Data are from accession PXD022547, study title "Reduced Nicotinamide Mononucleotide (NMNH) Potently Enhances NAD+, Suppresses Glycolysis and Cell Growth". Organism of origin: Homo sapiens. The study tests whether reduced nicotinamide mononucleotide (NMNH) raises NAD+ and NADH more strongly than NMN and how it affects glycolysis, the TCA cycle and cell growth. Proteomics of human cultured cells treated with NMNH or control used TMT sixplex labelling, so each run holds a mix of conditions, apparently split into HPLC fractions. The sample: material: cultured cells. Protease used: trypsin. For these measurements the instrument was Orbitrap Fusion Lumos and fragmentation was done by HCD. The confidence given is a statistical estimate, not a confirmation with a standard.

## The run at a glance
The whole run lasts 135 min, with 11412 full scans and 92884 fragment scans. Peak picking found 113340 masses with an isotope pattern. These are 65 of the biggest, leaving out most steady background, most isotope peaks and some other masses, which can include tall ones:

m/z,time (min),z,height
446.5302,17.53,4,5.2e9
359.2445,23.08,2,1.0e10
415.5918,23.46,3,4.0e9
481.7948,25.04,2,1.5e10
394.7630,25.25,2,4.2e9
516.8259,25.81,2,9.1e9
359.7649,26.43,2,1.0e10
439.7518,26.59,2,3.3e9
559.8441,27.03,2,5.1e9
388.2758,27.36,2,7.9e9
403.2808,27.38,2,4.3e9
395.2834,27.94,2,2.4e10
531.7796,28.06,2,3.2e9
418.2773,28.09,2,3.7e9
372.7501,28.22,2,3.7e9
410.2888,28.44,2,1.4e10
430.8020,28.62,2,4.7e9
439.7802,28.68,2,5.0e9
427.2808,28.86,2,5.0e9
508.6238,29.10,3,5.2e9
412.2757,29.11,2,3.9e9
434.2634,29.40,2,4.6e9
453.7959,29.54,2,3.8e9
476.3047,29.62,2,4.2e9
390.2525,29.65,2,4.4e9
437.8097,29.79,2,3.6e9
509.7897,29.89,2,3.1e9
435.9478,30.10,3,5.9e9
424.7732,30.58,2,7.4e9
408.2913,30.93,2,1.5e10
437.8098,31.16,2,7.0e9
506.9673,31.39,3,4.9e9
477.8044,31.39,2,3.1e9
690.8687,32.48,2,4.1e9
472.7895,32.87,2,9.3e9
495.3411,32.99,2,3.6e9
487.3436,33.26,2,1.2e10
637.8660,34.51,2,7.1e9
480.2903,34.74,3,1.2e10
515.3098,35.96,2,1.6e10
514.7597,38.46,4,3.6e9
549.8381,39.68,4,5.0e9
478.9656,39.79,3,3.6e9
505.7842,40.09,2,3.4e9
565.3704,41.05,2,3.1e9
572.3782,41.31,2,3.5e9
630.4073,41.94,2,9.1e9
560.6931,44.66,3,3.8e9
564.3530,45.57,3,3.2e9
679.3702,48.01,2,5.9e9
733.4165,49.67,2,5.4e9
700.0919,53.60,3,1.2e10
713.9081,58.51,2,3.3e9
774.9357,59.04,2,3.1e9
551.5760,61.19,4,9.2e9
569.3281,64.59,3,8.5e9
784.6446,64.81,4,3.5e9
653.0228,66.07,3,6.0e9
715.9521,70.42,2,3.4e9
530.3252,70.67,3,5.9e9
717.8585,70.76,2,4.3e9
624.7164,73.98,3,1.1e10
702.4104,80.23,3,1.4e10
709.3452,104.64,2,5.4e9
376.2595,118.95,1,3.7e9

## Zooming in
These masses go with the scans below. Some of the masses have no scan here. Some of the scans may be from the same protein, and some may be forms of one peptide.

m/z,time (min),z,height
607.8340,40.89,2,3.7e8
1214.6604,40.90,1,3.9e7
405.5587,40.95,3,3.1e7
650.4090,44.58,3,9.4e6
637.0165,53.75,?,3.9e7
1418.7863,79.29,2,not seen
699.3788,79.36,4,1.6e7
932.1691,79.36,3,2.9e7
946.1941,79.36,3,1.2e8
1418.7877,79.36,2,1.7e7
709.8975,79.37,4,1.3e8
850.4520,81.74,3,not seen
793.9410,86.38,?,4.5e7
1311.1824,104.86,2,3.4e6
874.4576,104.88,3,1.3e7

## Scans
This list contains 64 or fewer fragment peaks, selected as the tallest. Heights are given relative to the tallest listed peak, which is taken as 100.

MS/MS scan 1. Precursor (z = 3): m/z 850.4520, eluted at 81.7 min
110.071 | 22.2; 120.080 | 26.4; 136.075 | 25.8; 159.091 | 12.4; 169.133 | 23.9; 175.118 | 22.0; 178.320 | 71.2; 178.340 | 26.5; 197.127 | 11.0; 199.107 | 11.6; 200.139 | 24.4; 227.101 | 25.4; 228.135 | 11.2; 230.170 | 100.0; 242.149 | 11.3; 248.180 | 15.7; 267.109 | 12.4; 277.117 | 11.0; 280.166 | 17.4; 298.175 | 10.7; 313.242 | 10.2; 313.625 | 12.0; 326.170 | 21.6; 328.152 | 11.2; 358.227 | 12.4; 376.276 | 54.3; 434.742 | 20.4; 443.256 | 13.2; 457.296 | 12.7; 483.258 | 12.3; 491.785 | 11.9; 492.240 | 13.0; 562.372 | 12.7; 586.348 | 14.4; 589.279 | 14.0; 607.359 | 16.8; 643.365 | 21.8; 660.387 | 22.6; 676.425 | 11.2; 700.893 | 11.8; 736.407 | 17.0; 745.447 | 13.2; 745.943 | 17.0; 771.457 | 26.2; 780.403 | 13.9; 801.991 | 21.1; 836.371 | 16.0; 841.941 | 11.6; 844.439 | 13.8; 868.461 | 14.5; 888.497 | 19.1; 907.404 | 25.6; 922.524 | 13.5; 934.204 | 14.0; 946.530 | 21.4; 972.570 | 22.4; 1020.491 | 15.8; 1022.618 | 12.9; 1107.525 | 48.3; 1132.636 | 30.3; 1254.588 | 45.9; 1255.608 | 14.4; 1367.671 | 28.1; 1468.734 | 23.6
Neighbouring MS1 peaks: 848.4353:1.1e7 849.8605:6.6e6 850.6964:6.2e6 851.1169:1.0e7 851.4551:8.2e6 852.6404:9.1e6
Ion assignments:
230.170	whole tag
1107.525	y9
1254.588	y10
1367.671	y11
120.080	imm F
771.457	b5
907.404	y7
200.139	a2
1468.734	y12
175.118	y1
434.742	b6-NH3(2+)
280.166	int(PVT-H2O)
836.371	y6
1020.491	y8
868.461	b6-NH3
844.439	prec-H2O(3+)
443.256	b6(2+)
492.240	y3
159.091	imm W
483.258	b7-NH3(2+)
491.785	b7(2+)
228.135	b2
298.175	int(PVT)
Peptide call: QVEGK[+229.1629]NPVTIFSLATNEMWR
Match confidence: 0.99
Close rivals: n/a

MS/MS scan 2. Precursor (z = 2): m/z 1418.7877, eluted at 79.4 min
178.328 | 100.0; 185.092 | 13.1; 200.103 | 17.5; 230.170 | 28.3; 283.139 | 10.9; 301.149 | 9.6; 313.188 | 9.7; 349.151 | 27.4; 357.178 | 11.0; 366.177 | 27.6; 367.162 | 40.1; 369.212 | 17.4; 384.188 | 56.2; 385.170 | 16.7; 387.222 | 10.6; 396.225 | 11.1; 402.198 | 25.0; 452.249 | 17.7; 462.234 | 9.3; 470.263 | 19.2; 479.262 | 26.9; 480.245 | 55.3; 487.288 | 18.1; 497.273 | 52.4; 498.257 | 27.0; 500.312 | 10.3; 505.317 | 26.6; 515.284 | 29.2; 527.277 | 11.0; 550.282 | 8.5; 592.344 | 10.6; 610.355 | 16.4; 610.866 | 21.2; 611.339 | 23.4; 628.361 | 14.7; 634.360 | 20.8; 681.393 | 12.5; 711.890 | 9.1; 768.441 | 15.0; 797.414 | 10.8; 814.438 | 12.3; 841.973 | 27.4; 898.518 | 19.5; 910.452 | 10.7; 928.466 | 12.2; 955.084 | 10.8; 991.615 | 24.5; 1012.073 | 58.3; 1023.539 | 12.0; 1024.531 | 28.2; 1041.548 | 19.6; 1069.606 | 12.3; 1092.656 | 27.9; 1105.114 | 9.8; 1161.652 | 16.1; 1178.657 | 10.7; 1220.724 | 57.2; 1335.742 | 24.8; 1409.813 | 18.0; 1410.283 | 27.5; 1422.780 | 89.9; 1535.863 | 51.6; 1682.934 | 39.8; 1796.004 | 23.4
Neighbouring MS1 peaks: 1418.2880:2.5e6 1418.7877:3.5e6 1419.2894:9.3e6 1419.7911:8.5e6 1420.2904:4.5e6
Ion assignments:
1422.780	y8
1012.073	y13(2+)
1220.724	y6
384.188	b4-H2O
497.273	b5-H2O
1535.863	y9
1682.934	y10
515.284	b5
230.170	whole tag
1024.531	b10-NH3
1092.656	y5
1410.283	prec-NH3(2+)
841.973	y10(2+)
498.257	b5-NH3
505.317	y2
402.198	b4
1335.742	y7
991.615	y4
611.339	b6-NH3
1796.004	y11
634.360	y3
1041.548	b10
898.518	y11(2+)
487.288	a5
200.103	b2
385.170	b4-NH3
610.355	b6-H2O
1161.652	y16(2+)
628.361	b6
681.393	b7-H2O
1069.606	y14(2+)
814.438	b8
928.466	b9
1023.539	b10-H2O
283.139	b3-H2O
797.414	b8-NH3
910.452	b9-H2O
387.222	int(ATTI)
1105.114	y15(2+)
301.149	b3
Peptide call: QATTIIADNIIFLSDQTK[+229.1629]EK[+229.1629]E
Match confidence: 0.99
Close rivals: n/a

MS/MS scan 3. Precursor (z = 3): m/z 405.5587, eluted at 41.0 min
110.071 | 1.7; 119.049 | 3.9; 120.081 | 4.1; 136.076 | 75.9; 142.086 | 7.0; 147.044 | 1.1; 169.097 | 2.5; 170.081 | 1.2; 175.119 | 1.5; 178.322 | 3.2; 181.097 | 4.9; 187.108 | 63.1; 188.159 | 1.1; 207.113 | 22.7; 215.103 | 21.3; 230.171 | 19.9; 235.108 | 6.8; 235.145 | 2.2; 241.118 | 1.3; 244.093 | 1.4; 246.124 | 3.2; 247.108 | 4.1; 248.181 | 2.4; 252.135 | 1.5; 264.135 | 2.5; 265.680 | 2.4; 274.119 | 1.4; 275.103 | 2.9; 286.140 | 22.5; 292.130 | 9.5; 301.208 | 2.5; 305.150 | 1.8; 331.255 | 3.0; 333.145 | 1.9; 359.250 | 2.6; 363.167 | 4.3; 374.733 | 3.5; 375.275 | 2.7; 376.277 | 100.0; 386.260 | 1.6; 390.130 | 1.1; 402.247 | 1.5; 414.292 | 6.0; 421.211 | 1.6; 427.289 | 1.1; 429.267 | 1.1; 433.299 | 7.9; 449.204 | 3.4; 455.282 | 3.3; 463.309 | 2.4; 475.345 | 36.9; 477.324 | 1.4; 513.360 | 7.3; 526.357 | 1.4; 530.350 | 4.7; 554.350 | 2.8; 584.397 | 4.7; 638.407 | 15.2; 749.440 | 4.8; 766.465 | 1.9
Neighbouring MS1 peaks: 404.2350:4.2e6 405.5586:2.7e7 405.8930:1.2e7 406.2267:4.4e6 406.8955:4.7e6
Ion assignments:
376.277	y1
136.076	imm Y
187.108	a2
475.345	y2
207.113	int(AY-CO)
286.140	b3
215.103	b2
230.171	whole tag
638.407	y3
292.130	int(YQ)
235.108	int(AY)
749.440	y4-NH3
363.167	int(AYQ)
449.204	b4
359.250	y1-NH3
264.135	int(YQ-CO)
766.465	y4
421.211	a4
Peptide call: DVAYQYVK[+229.1629]
Match confidence: 0.99
Close rivals: n/a

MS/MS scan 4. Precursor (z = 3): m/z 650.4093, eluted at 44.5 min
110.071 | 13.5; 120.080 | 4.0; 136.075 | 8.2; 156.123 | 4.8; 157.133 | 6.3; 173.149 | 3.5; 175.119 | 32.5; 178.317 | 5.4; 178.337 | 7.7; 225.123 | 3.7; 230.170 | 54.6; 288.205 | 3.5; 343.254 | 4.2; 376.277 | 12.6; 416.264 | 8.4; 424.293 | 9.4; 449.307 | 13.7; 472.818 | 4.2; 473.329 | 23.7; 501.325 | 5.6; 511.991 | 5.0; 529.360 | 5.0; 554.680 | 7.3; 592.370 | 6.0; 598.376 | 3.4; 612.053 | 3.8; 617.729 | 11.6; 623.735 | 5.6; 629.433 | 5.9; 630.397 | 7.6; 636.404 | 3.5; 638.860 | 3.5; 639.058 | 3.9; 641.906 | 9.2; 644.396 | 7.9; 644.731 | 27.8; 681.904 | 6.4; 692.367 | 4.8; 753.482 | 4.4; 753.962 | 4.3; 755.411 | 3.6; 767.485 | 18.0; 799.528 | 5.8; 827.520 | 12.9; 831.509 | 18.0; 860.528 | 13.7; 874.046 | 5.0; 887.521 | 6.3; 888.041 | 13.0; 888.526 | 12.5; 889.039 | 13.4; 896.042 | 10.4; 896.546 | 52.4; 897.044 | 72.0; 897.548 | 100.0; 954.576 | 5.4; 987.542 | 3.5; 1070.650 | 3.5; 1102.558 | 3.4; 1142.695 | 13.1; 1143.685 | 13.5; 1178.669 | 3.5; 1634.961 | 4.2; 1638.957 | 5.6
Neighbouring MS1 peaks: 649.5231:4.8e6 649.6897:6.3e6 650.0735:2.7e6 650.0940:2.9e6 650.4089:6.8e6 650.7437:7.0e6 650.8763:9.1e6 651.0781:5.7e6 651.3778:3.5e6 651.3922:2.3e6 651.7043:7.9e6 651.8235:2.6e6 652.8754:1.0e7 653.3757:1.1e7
Ion assignments:
230.170	whole tag
175.119	y1
644.731	prec-NH3(3+)
767.485	b7(2+)
831.509	b8(2+)
888.041	b9(2+)
416.264	y3
644.396	prec-H2O(3+)
681.904	y9(2+)
629.433	b5(2+)
692.367	y5
120.080	imm F
288.205	y2
1178.669	y7
Peptide call: [+229.1629]-K[+229.1629]ALK[+229.1629]EFEQLR
Match confidence: 0.99
Close rivals: n/a

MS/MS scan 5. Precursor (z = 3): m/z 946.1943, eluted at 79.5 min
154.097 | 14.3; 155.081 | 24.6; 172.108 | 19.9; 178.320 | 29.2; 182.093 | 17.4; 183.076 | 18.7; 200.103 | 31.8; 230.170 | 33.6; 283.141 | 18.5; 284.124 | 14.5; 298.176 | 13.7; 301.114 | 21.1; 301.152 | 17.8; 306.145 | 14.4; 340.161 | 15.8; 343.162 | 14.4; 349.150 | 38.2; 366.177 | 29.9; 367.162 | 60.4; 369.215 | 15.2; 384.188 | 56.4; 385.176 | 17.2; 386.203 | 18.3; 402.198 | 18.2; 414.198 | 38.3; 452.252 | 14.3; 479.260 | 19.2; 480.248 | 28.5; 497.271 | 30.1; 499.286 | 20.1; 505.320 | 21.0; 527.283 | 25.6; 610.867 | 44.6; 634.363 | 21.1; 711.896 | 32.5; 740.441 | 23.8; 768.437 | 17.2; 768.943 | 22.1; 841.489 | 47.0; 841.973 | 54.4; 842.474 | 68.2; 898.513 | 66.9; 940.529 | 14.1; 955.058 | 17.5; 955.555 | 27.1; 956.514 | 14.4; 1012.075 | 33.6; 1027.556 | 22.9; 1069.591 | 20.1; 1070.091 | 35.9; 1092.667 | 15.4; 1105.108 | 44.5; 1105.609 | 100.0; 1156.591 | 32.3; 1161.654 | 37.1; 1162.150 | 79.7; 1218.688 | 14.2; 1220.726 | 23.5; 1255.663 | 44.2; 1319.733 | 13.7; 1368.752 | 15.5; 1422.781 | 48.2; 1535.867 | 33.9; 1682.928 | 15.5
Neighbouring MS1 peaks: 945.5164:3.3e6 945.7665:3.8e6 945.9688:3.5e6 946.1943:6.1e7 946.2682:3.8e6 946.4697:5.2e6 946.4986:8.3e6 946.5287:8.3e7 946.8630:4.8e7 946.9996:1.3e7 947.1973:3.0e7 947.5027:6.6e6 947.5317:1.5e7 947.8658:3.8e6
Same neutral mass as scan 2, in a different charge state and at about the same time. The peaks in common include scan 2's y9, y10, y10(2+), y11(2+), y13(2+), y14(2+), y15(2+) and y16(2+).
Ion assignments:
1105.609	y15(2+) iso1
1162.150	y16(2+) iso1
842.474	y10(2+) iso1
898.513	y11(2+)
384.188	b4-H2O
841.973	y10(2+)
1422.781	y8
610.867	y6(2+)
1105.108	y15(2+)
414.198	int(IADN)
1161.654	y16(2+)
1070.091	y14(2+) iso1
1535.867	y9
230.170	whole tag
1012.075	y13(2+)
711.896	y8(2+)
200.103	b2
497.271	b5-H2O
955.555	y12(2+) iso1
1220.726	y6
768.943	y9(2+) iso1
301.114	int(ADN)
634.363	y3
505.320	y2
1069.591	y14(2+)
172.108	a2
183.076	b2-NH3
283.141	b3-H2O
402.198	b4
301.152	b3
955.058	y12(2+)
182.093	b2-H2O
385.176	b4-NH3
768.437	y9(2+)
1682.928	y10
1092.667	y5
284.124	b3-NH3
343.162	int(DNI)
940.529	prec-NH3(3+)
Peptide call: QATTIIADNIIFLSDQTK[+229.1629]EK[+229.1629]E
Match confidence: 0.99
Close rivals: n/a

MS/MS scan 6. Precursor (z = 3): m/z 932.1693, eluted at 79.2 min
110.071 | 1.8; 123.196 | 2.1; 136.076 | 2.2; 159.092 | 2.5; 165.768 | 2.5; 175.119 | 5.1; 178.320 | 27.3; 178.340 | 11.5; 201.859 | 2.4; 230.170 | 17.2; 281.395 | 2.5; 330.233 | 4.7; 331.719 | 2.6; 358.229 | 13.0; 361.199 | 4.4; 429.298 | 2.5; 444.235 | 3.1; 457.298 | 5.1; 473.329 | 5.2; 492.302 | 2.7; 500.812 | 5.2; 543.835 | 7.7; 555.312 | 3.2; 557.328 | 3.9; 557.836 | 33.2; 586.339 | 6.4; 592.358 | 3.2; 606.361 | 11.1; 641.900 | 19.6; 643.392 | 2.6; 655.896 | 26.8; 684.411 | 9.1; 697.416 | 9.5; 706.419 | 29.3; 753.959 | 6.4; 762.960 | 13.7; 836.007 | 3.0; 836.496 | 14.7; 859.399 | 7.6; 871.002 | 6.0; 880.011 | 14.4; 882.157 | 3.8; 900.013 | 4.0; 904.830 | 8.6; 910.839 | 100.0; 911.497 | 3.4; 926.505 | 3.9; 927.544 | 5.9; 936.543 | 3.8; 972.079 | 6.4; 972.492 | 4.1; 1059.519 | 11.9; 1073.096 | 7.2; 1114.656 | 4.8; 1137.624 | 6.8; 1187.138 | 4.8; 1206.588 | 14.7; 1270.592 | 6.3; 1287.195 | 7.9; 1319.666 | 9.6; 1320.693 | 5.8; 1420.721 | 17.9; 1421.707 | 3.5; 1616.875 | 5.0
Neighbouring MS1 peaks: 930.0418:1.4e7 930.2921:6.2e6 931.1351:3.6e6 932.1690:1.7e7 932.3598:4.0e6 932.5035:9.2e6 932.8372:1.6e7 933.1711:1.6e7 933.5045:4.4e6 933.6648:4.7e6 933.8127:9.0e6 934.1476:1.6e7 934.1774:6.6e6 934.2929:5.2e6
Ion assignments:
910.839	prec-CH4SO(3+)
557.836	b6(2+)
706.419	b9(2+)
655.896	b8(2+)
1420.721	y12-CH4SO
230.170	whole tag
1206.588	y10-CH4SO
836.496	b11(2+)
880.011	b12(2+)
762.960	b10(2+)
358.229	b1
1059.519	y9-CH4SO
606.361	b7(2+)
697.416	b9-H2O(2+)
586.339	b3
972.079	b14(2+)
753.959	b10-H2O(2+)
1270.592	y10
871.002	b12-H2O(2+)
927.544	b13-H2O(2+)
500.812	b5(2+)
175.119	y1
457.298	b2
1114.656	b6
330.233	a1
361.199	y2
972.492	y8-CH4SO
444.235	y3-CH4SO
492.302	b5-NH3(2+)
159.092	imm W
429.298	a2
Peptide call: [+229.1629]-QVEGK[+229.1629]NPVTIFSLATNEM[+15.9949]WR
Match confidence: 0.99
Close rivals: n/a

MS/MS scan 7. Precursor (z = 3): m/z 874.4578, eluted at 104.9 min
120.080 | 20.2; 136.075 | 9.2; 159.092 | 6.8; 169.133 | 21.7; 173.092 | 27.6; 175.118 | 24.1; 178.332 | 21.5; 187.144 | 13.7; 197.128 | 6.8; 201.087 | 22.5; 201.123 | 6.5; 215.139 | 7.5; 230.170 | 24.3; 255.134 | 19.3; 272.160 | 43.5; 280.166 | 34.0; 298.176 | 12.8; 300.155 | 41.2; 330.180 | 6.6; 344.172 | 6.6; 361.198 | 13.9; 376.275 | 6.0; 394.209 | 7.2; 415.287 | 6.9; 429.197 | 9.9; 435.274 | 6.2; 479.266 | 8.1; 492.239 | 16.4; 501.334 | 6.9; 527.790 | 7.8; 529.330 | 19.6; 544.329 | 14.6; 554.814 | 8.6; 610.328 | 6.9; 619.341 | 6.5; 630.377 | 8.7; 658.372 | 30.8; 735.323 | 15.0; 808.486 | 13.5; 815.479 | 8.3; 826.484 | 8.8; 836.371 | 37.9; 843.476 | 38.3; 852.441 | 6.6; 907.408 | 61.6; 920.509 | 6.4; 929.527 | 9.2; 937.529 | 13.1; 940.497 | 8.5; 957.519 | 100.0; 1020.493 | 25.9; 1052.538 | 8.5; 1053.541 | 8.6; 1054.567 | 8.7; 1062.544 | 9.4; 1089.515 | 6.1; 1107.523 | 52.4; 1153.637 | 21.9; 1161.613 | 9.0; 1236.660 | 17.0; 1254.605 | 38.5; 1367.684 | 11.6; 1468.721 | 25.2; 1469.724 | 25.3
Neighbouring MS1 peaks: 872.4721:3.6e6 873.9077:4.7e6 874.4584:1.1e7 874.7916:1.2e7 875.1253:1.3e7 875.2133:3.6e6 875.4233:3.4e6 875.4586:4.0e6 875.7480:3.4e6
Against scan 1, this peptide measures about 72.02 Da heavier. The peaks in common include that scan's y1, y3, y6, y7, y8, y9, y11 and y12. Moved by the same mass, divided by the ion's charge: scan 1's b5 to 843.476, b6(2+) to 479.266, b7(2+) to 527.790.
Ion assignments:
957.519	b6
907.408	y7
1107.523	y9
272.160	int(SLA)
843.476	b5
836.371	y6
280.166	int(PVT-H2O)
173.092	int(AT)
1020.493	y8
1469.724	y12 iso1
1468.721	y12
230.170	whole tag
175.118	y1
1153.637	b8
169.133	int(PV-CO)
120.080	imm F
492.239	y3
735.323	y5
361.198	y2
187.144	int(TI-CO)
298.176	int(PVT)
1367.684	y11
929.527	a6
1054.567	b7
940.497	b6-NH3
815.479	a5
479.266	b6(2+)
527.790	b7(2+)
215.139	int(TI)
159.092	imm W
197.128	int(PV)
344.172	y2-NH3
201.123	int(VT)
1089.515	y9-H2O
Peptide call: [+229.1629]-QVEGK[+72.0211]NPVTIFSLATNEMWR
Match confidence: 0.75
Close rivals: n/a

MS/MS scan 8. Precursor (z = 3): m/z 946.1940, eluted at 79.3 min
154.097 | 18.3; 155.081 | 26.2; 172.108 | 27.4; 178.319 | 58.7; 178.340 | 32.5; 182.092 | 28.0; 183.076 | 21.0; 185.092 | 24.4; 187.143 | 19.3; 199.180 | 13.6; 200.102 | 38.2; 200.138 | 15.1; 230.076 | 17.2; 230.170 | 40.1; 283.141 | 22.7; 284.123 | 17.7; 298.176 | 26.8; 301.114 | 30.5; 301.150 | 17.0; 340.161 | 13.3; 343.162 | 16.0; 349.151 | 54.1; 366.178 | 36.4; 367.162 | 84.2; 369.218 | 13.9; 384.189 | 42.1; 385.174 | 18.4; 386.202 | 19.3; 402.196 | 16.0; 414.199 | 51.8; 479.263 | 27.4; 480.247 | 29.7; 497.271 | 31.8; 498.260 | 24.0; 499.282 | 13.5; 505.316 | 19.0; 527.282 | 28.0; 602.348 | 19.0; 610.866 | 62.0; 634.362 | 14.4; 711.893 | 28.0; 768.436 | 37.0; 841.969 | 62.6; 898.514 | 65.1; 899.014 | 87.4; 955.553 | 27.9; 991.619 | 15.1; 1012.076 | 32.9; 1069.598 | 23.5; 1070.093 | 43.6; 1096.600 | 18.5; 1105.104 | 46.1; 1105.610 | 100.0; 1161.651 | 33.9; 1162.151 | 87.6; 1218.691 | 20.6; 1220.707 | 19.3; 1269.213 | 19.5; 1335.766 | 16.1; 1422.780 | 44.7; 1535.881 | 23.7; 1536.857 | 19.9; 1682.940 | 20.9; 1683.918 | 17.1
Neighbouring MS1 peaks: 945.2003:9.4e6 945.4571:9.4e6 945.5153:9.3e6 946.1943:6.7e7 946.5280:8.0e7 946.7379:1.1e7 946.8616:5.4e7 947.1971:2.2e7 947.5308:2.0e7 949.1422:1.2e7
Same neutral mass as scan 2, at another charge and at about the same time. Recurring here: scan 2's y9, y10, y10(2+), y11(2+), y13(2+), y14(2+), y15(2+) and y16(2+).
Ion assignments:
1105.610	y15(2+) iso1
1162.151	y16(2+) iso1
899.014	y11(2+) iso1
898.514	y11(2+)
841.969	y10(2+)
610.866	y6(2+)
414.199	int(IADN)
1105.104	y15(2+)
1422.780	y8
1070.093	y14(2+) iso1
384.189	b4-H2O
230.170	whole tag
200.102	b2
768.436	y9(2+)
1161.651	y16(2+)
1012.076	y13(2+)
497.271	b5-H2O
301.114	int(ADN)
182.092	b2-H2O
711.893	y8(2+)
172.108	a2
498.260	b5-NH3
1535.881	y9
1069.598	y14(2+)
283.141	b3-H2O
183.076	b2-NH3
1682.940	y10
1220.707	y6
602.348	y6-NH3(2+)
505.316	y2
1096.600	y15-NH3(2+)
385.174	b4-NH3
284.123	b3-NH3
230.076	int(DN)
301.150	b3
1335.766	y7
343.162	int(DNI)
402.196	b4
991.619	y4
634.362	y3
Peptide call: QATTIIADNIIFLSDQTK[+229.1629]EK[+229.1629]E
Match confidence: 0.99
Close rivals: n/a

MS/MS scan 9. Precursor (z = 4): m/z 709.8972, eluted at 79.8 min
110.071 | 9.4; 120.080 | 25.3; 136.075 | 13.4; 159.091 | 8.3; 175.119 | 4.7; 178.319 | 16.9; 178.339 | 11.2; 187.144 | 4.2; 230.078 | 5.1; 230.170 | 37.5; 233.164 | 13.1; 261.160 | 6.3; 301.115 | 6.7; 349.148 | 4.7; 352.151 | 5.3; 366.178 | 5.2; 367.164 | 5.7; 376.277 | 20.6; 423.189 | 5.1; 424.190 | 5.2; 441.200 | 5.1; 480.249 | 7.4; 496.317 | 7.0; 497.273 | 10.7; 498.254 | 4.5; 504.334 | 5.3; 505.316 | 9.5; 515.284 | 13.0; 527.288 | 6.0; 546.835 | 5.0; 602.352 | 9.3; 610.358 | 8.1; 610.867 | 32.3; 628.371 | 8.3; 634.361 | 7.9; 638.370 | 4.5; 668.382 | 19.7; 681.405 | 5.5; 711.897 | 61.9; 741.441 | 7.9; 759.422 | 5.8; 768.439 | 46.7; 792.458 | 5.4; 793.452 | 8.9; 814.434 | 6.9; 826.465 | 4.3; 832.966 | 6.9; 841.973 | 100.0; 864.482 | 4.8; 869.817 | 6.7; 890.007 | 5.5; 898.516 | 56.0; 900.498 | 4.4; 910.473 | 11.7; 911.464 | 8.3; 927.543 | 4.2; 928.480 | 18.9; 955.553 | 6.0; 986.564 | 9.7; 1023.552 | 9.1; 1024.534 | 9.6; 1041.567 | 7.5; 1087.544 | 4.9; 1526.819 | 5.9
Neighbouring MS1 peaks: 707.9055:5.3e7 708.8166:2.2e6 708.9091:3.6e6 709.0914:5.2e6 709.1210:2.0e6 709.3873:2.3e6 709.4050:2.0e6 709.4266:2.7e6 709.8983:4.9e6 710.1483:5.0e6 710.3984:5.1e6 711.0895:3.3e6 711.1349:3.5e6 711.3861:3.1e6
Same neutral mass as scan 8, in a different charge state and at about the same time. The peaks in common include scan 8's y2, y3, y6(2+), y8(2+), y9(2+), y10(2+) and y11(2+).
Ion assignments:
841.973	y10(2+)
711.897	y8(2+)
898.516	y11(2+)
768.439	y9(2+)
230.170	whole tag
610.867	y6(2+)
120.080	imm F
668.382	y7(2+)
928.480	b9
233.164	int(IF-CO)
515.284	b5
910.473	b9-H2O
497.273	b5-H2O
1024.534	b10-NH3
505.316	y2
602.352	y6-NH3(2+)
1023.552	b10-H2O
628.371	b6
610.358	b6-H2O
634.361	y3
1041.567	b10
496.317	y4(2+)
814.434	b8
832.966	y10-H2O(2+)
301.115	int(ADN)
261.160	int(IF)
890.007	y11-NH3(2+)
681.405	b7-H2O
230.078	int(DN)
546.835	y5(2+)
498.254	b5-NH3
Peptide call: QATTIIADNIIFLSDQTK[+229.1629]EK[+229.1629]E
Match confidence: 0.99
Close rivals: n/a

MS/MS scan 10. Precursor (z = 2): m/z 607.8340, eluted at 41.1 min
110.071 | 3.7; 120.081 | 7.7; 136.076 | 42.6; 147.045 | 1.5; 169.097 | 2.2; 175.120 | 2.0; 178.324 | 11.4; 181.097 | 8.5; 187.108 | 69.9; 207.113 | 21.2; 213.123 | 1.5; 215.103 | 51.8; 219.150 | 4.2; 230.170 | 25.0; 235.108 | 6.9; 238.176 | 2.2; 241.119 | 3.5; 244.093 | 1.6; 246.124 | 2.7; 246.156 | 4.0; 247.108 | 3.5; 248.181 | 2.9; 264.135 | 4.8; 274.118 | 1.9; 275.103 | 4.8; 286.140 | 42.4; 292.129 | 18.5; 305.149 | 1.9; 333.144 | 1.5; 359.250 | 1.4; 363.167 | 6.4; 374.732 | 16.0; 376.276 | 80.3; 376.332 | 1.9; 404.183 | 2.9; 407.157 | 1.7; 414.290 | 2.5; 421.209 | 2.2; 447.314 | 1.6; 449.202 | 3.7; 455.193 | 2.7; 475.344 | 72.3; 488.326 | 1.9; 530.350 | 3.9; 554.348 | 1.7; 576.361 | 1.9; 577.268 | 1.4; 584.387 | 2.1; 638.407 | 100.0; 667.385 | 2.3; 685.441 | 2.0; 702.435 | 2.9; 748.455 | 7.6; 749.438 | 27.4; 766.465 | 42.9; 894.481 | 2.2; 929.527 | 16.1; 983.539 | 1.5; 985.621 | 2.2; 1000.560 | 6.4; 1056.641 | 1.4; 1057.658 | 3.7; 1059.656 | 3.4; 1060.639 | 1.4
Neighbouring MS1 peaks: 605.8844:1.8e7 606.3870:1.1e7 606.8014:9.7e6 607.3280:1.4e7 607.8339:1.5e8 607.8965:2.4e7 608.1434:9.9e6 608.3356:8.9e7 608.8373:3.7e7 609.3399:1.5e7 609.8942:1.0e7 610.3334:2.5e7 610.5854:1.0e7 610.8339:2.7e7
The same neutral mass as scan 3, in a different charge state and at about the same time. Recurring here: scan 3's b2, b3, b4, y1, y2, y3 and y4.
Ion assignments:
638.407	y3
376.276	y1
475.344	y2
187.108	a2
215.103	b2
766.465	y4
136.076	imm Y
286.140	b3
749.438	y4-NH3
230.170	whole tag
207.113	int(AY-CO)
292.129	int(YQ)
929.527	y5
748.455	y4-H2O
235.108	int(AY)
363.167	int(AYQ)
1000.560	y6
264.135	int(YQ-CO)
449.202	b4
455.193	int(YQY)
421.209	a4
983.539	y6-NH3
359.250	y1-NH3
Peptide call: DVAYQYVK[+229.1629]
Match confidence: 0.99
Close rivals: n/a

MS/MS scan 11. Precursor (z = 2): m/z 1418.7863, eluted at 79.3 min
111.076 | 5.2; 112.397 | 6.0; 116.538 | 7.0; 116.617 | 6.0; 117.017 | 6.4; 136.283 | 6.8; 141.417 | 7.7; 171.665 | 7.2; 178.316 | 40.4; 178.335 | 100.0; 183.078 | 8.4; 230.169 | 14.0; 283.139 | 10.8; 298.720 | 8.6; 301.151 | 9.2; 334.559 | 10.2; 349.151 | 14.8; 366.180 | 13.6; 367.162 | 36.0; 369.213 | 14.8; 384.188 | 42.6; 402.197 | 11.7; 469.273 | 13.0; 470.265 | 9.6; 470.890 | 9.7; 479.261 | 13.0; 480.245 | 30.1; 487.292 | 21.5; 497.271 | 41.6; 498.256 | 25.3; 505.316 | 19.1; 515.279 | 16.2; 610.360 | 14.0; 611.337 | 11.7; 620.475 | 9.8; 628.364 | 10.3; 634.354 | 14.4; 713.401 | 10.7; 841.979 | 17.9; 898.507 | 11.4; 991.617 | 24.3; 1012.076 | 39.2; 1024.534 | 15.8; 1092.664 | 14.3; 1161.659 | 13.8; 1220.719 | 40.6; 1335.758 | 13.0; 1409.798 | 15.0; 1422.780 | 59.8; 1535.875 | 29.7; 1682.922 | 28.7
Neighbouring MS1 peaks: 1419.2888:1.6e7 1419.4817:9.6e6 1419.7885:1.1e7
The same neutral mass as scan 9, in a different charge state and at about the same time. Shared peaks include scan 9's b5, b6, y2, y3, y10(2+) and y11(2+).
Ion assignments:
1422.780	y8
384.188	b4-H2O
497.271	b5-H2O
1220.719	y6
1012.076	y13(2+)
1535.875	y9
1682.922	y10
498.256	b5-NH3
991.617	y4
505.316	y2
841.979	y10(2+)
515.279	b5
1024.534	b10-NH3
1409.798	prec-H2O(2+)
634.354	y3
1092.664	y5
230.169	whole tag
610.360	b6-H2O
1161.659	y16(2+)
1335.758	y7
402.197	b4
611.337	b6-NH3
898.507	y11(2+)
283.139	b3-H2O
628.364	b6
301.151	b3
183.078	b2-NH3
Peptide call: QATTIIADNIIFLSDQTK[+229.1629]EK[+229.1629]E
Match confidence: 0.99
Close rivals: n/a

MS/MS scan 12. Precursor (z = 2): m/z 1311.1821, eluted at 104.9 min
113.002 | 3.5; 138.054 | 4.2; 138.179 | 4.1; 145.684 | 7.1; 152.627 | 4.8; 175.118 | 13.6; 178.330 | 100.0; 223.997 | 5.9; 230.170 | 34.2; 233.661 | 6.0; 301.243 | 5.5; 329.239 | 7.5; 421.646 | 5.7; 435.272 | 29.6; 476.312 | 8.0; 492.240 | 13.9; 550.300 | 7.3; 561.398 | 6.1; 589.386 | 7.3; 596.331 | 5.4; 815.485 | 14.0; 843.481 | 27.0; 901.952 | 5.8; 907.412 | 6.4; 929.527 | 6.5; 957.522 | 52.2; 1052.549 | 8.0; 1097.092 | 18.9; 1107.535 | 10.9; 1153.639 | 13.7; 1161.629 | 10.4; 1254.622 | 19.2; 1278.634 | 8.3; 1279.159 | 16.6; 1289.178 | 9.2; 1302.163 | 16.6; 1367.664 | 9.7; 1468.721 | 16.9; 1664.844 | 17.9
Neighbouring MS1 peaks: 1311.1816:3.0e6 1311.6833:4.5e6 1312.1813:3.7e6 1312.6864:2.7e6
Ion assignments:
957.522	b6
230.170	whole tag
843.481	b5
1664.844	y14
1468.721	y12
1302.163	prec-H2O(2+)
815.485	a5
492.240	y3
1153.639	b8
175.118	y1
1107.535	y9
1367.664	y11
929.527	a6
907.412	y7
Peptide call: [+229.1629]-QVEGK[+72.0211]NPVTIFSLATNEMWR
Match confidence: 0.40
Close rivals: n/a

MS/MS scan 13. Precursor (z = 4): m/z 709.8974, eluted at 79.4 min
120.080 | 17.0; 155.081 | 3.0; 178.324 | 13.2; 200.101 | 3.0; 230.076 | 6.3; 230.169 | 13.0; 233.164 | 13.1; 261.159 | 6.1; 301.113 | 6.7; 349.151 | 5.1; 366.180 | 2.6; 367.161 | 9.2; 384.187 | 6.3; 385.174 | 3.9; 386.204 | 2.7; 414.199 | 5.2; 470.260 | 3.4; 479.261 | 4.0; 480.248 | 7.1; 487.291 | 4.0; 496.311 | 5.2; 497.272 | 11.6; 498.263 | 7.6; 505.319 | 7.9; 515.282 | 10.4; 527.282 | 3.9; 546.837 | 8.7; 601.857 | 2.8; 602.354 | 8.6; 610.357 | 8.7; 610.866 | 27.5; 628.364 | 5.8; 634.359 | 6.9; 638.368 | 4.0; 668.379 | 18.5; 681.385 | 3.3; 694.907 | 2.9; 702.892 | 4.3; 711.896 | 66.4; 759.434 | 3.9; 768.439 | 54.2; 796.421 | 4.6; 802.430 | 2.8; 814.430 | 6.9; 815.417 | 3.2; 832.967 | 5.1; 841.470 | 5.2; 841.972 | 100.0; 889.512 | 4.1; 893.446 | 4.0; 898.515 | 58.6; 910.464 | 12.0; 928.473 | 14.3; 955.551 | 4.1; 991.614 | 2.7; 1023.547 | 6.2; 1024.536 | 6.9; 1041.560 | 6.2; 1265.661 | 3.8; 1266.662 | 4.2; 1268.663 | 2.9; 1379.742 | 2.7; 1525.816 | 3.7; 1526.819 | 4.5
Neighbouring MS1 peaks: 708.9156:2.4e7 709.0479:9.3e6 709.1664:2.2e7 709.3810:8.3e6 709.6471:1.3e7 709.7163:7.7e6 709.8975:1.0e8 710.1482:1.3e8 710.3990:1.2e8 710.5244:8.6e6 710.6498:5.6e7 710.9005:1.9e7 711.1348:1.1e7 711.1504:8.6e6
The same neutral mass as scan 8, at another charge and at about the same time. Shared peaks include that scan's y2, y3, y4, y6(2+), y8(2+), y9(2+), y10(2+) and y11(2+).
Ion assignments:
841.972	y10(2+)
711.896	y8(2+)
898.515	y11(2+)
768.439	y9(2+)
610.866	y6(2+)
668.379	y7(2+)
120.080	imm F
928.473	b9
233.164	int(IF-CO)
230.169	whole tag
910.464	b9-H2O
497.272	b5-H2O
515.282	b5
610.357	b6-H2O
546.837	y5(2+)
602.354	y6-NH3(2+)
505.319	y2
1024.536	b10-NH3
814.430	b8
634.359	y3
301.113	int(ADN)
230.076	int(DN)
384.187	b4-H2O
1023.547	b10-H2O
1041.560	b10
261.159	int(IF)
628.364	b6
496.311	y4(2+)
414.199	int(IADN)
832.967	y10-H2O(2+)
796.421	b8-H2O
702.892	y8-H2O(2+)
889.512	y11-H2O(2+)
759.434	y9-H2O(2+)
385.174	b4-NH3
200.101	b2
601.857	y6-H2O(2+)
991.614	y4
Peptide call: QATTIIADNIIFLSDQTK[+229.1629]EK[+229.1629]E
Match confidence: 0.99
Close rivals: n/a

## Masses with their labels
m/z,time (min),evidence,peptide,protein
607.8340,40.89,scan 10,DVAYQYVK[+229.1629],SSBP1
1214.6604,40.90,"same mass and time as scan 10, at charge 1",DVAYQYVK[+229.1629],SSBP1
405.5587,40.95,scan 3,DVAYQYVK[+229.1629],SSBP1
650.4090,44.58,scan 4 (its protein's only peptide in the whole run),[+229.1629]-K[+229.1629]ALK[+229.1629]EFEQLR,UTP14A (rests on one peptide)
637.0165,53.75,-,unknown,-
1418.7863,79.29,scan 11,QATTIIADNIIFLSDQTK[+229.1629]EK[+229.1629]E,SSBP1
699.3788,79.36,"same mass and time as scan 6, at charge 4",[+229.1629]-QVEGK[+229.1629]NPVTIFSLATNEM[+15.9949]WR,SSBP1
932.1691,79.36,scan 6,[+229.1629]-QVEGK[+229.1629]NPVTIFSLATNEM[+15.9949]WR,SSBP1
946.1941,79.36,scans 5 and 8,QATTIIADNIIFLSDQTK[+229.1629]EK[+229.1629]E,SSBP1
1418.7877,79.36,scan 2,QATTIIADNIIFLSDQTK[+229.1629]EK[+229.1629]E,SSBP1
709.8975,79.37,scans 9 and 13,QATTIIADNIIFLSDQTK[+229.1629]EK[+229.1629]E,SSBP1
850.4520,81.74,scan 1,QVEGK[+229.1629]NPVTIFSLATNEMWR,SSBP1
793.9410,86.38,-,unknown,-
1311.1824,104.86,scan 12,[+229.1629]-QVEGK[+72.0211]NPVTIFSLATNEMWR (only a guess),"SSBP1, if the peptide is right"
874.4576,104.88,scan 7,[+229.1629]-QVEGK[+72.0211]NPVTIFSLATNEMWR (uncertain),"SSBP1, if the peptide is right"

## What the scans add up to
- Scans 1, 2, 3, 5, 6, 8, 9, 10, 11 and 13: 3 peptides of Single-stranded DNA-binding protein, mitochondrial (SSBP1, Q04837). These scans cover residues 47-66, 96-103 and 128-148 of its 148 residues. Scans 7 and 12 may belong here too.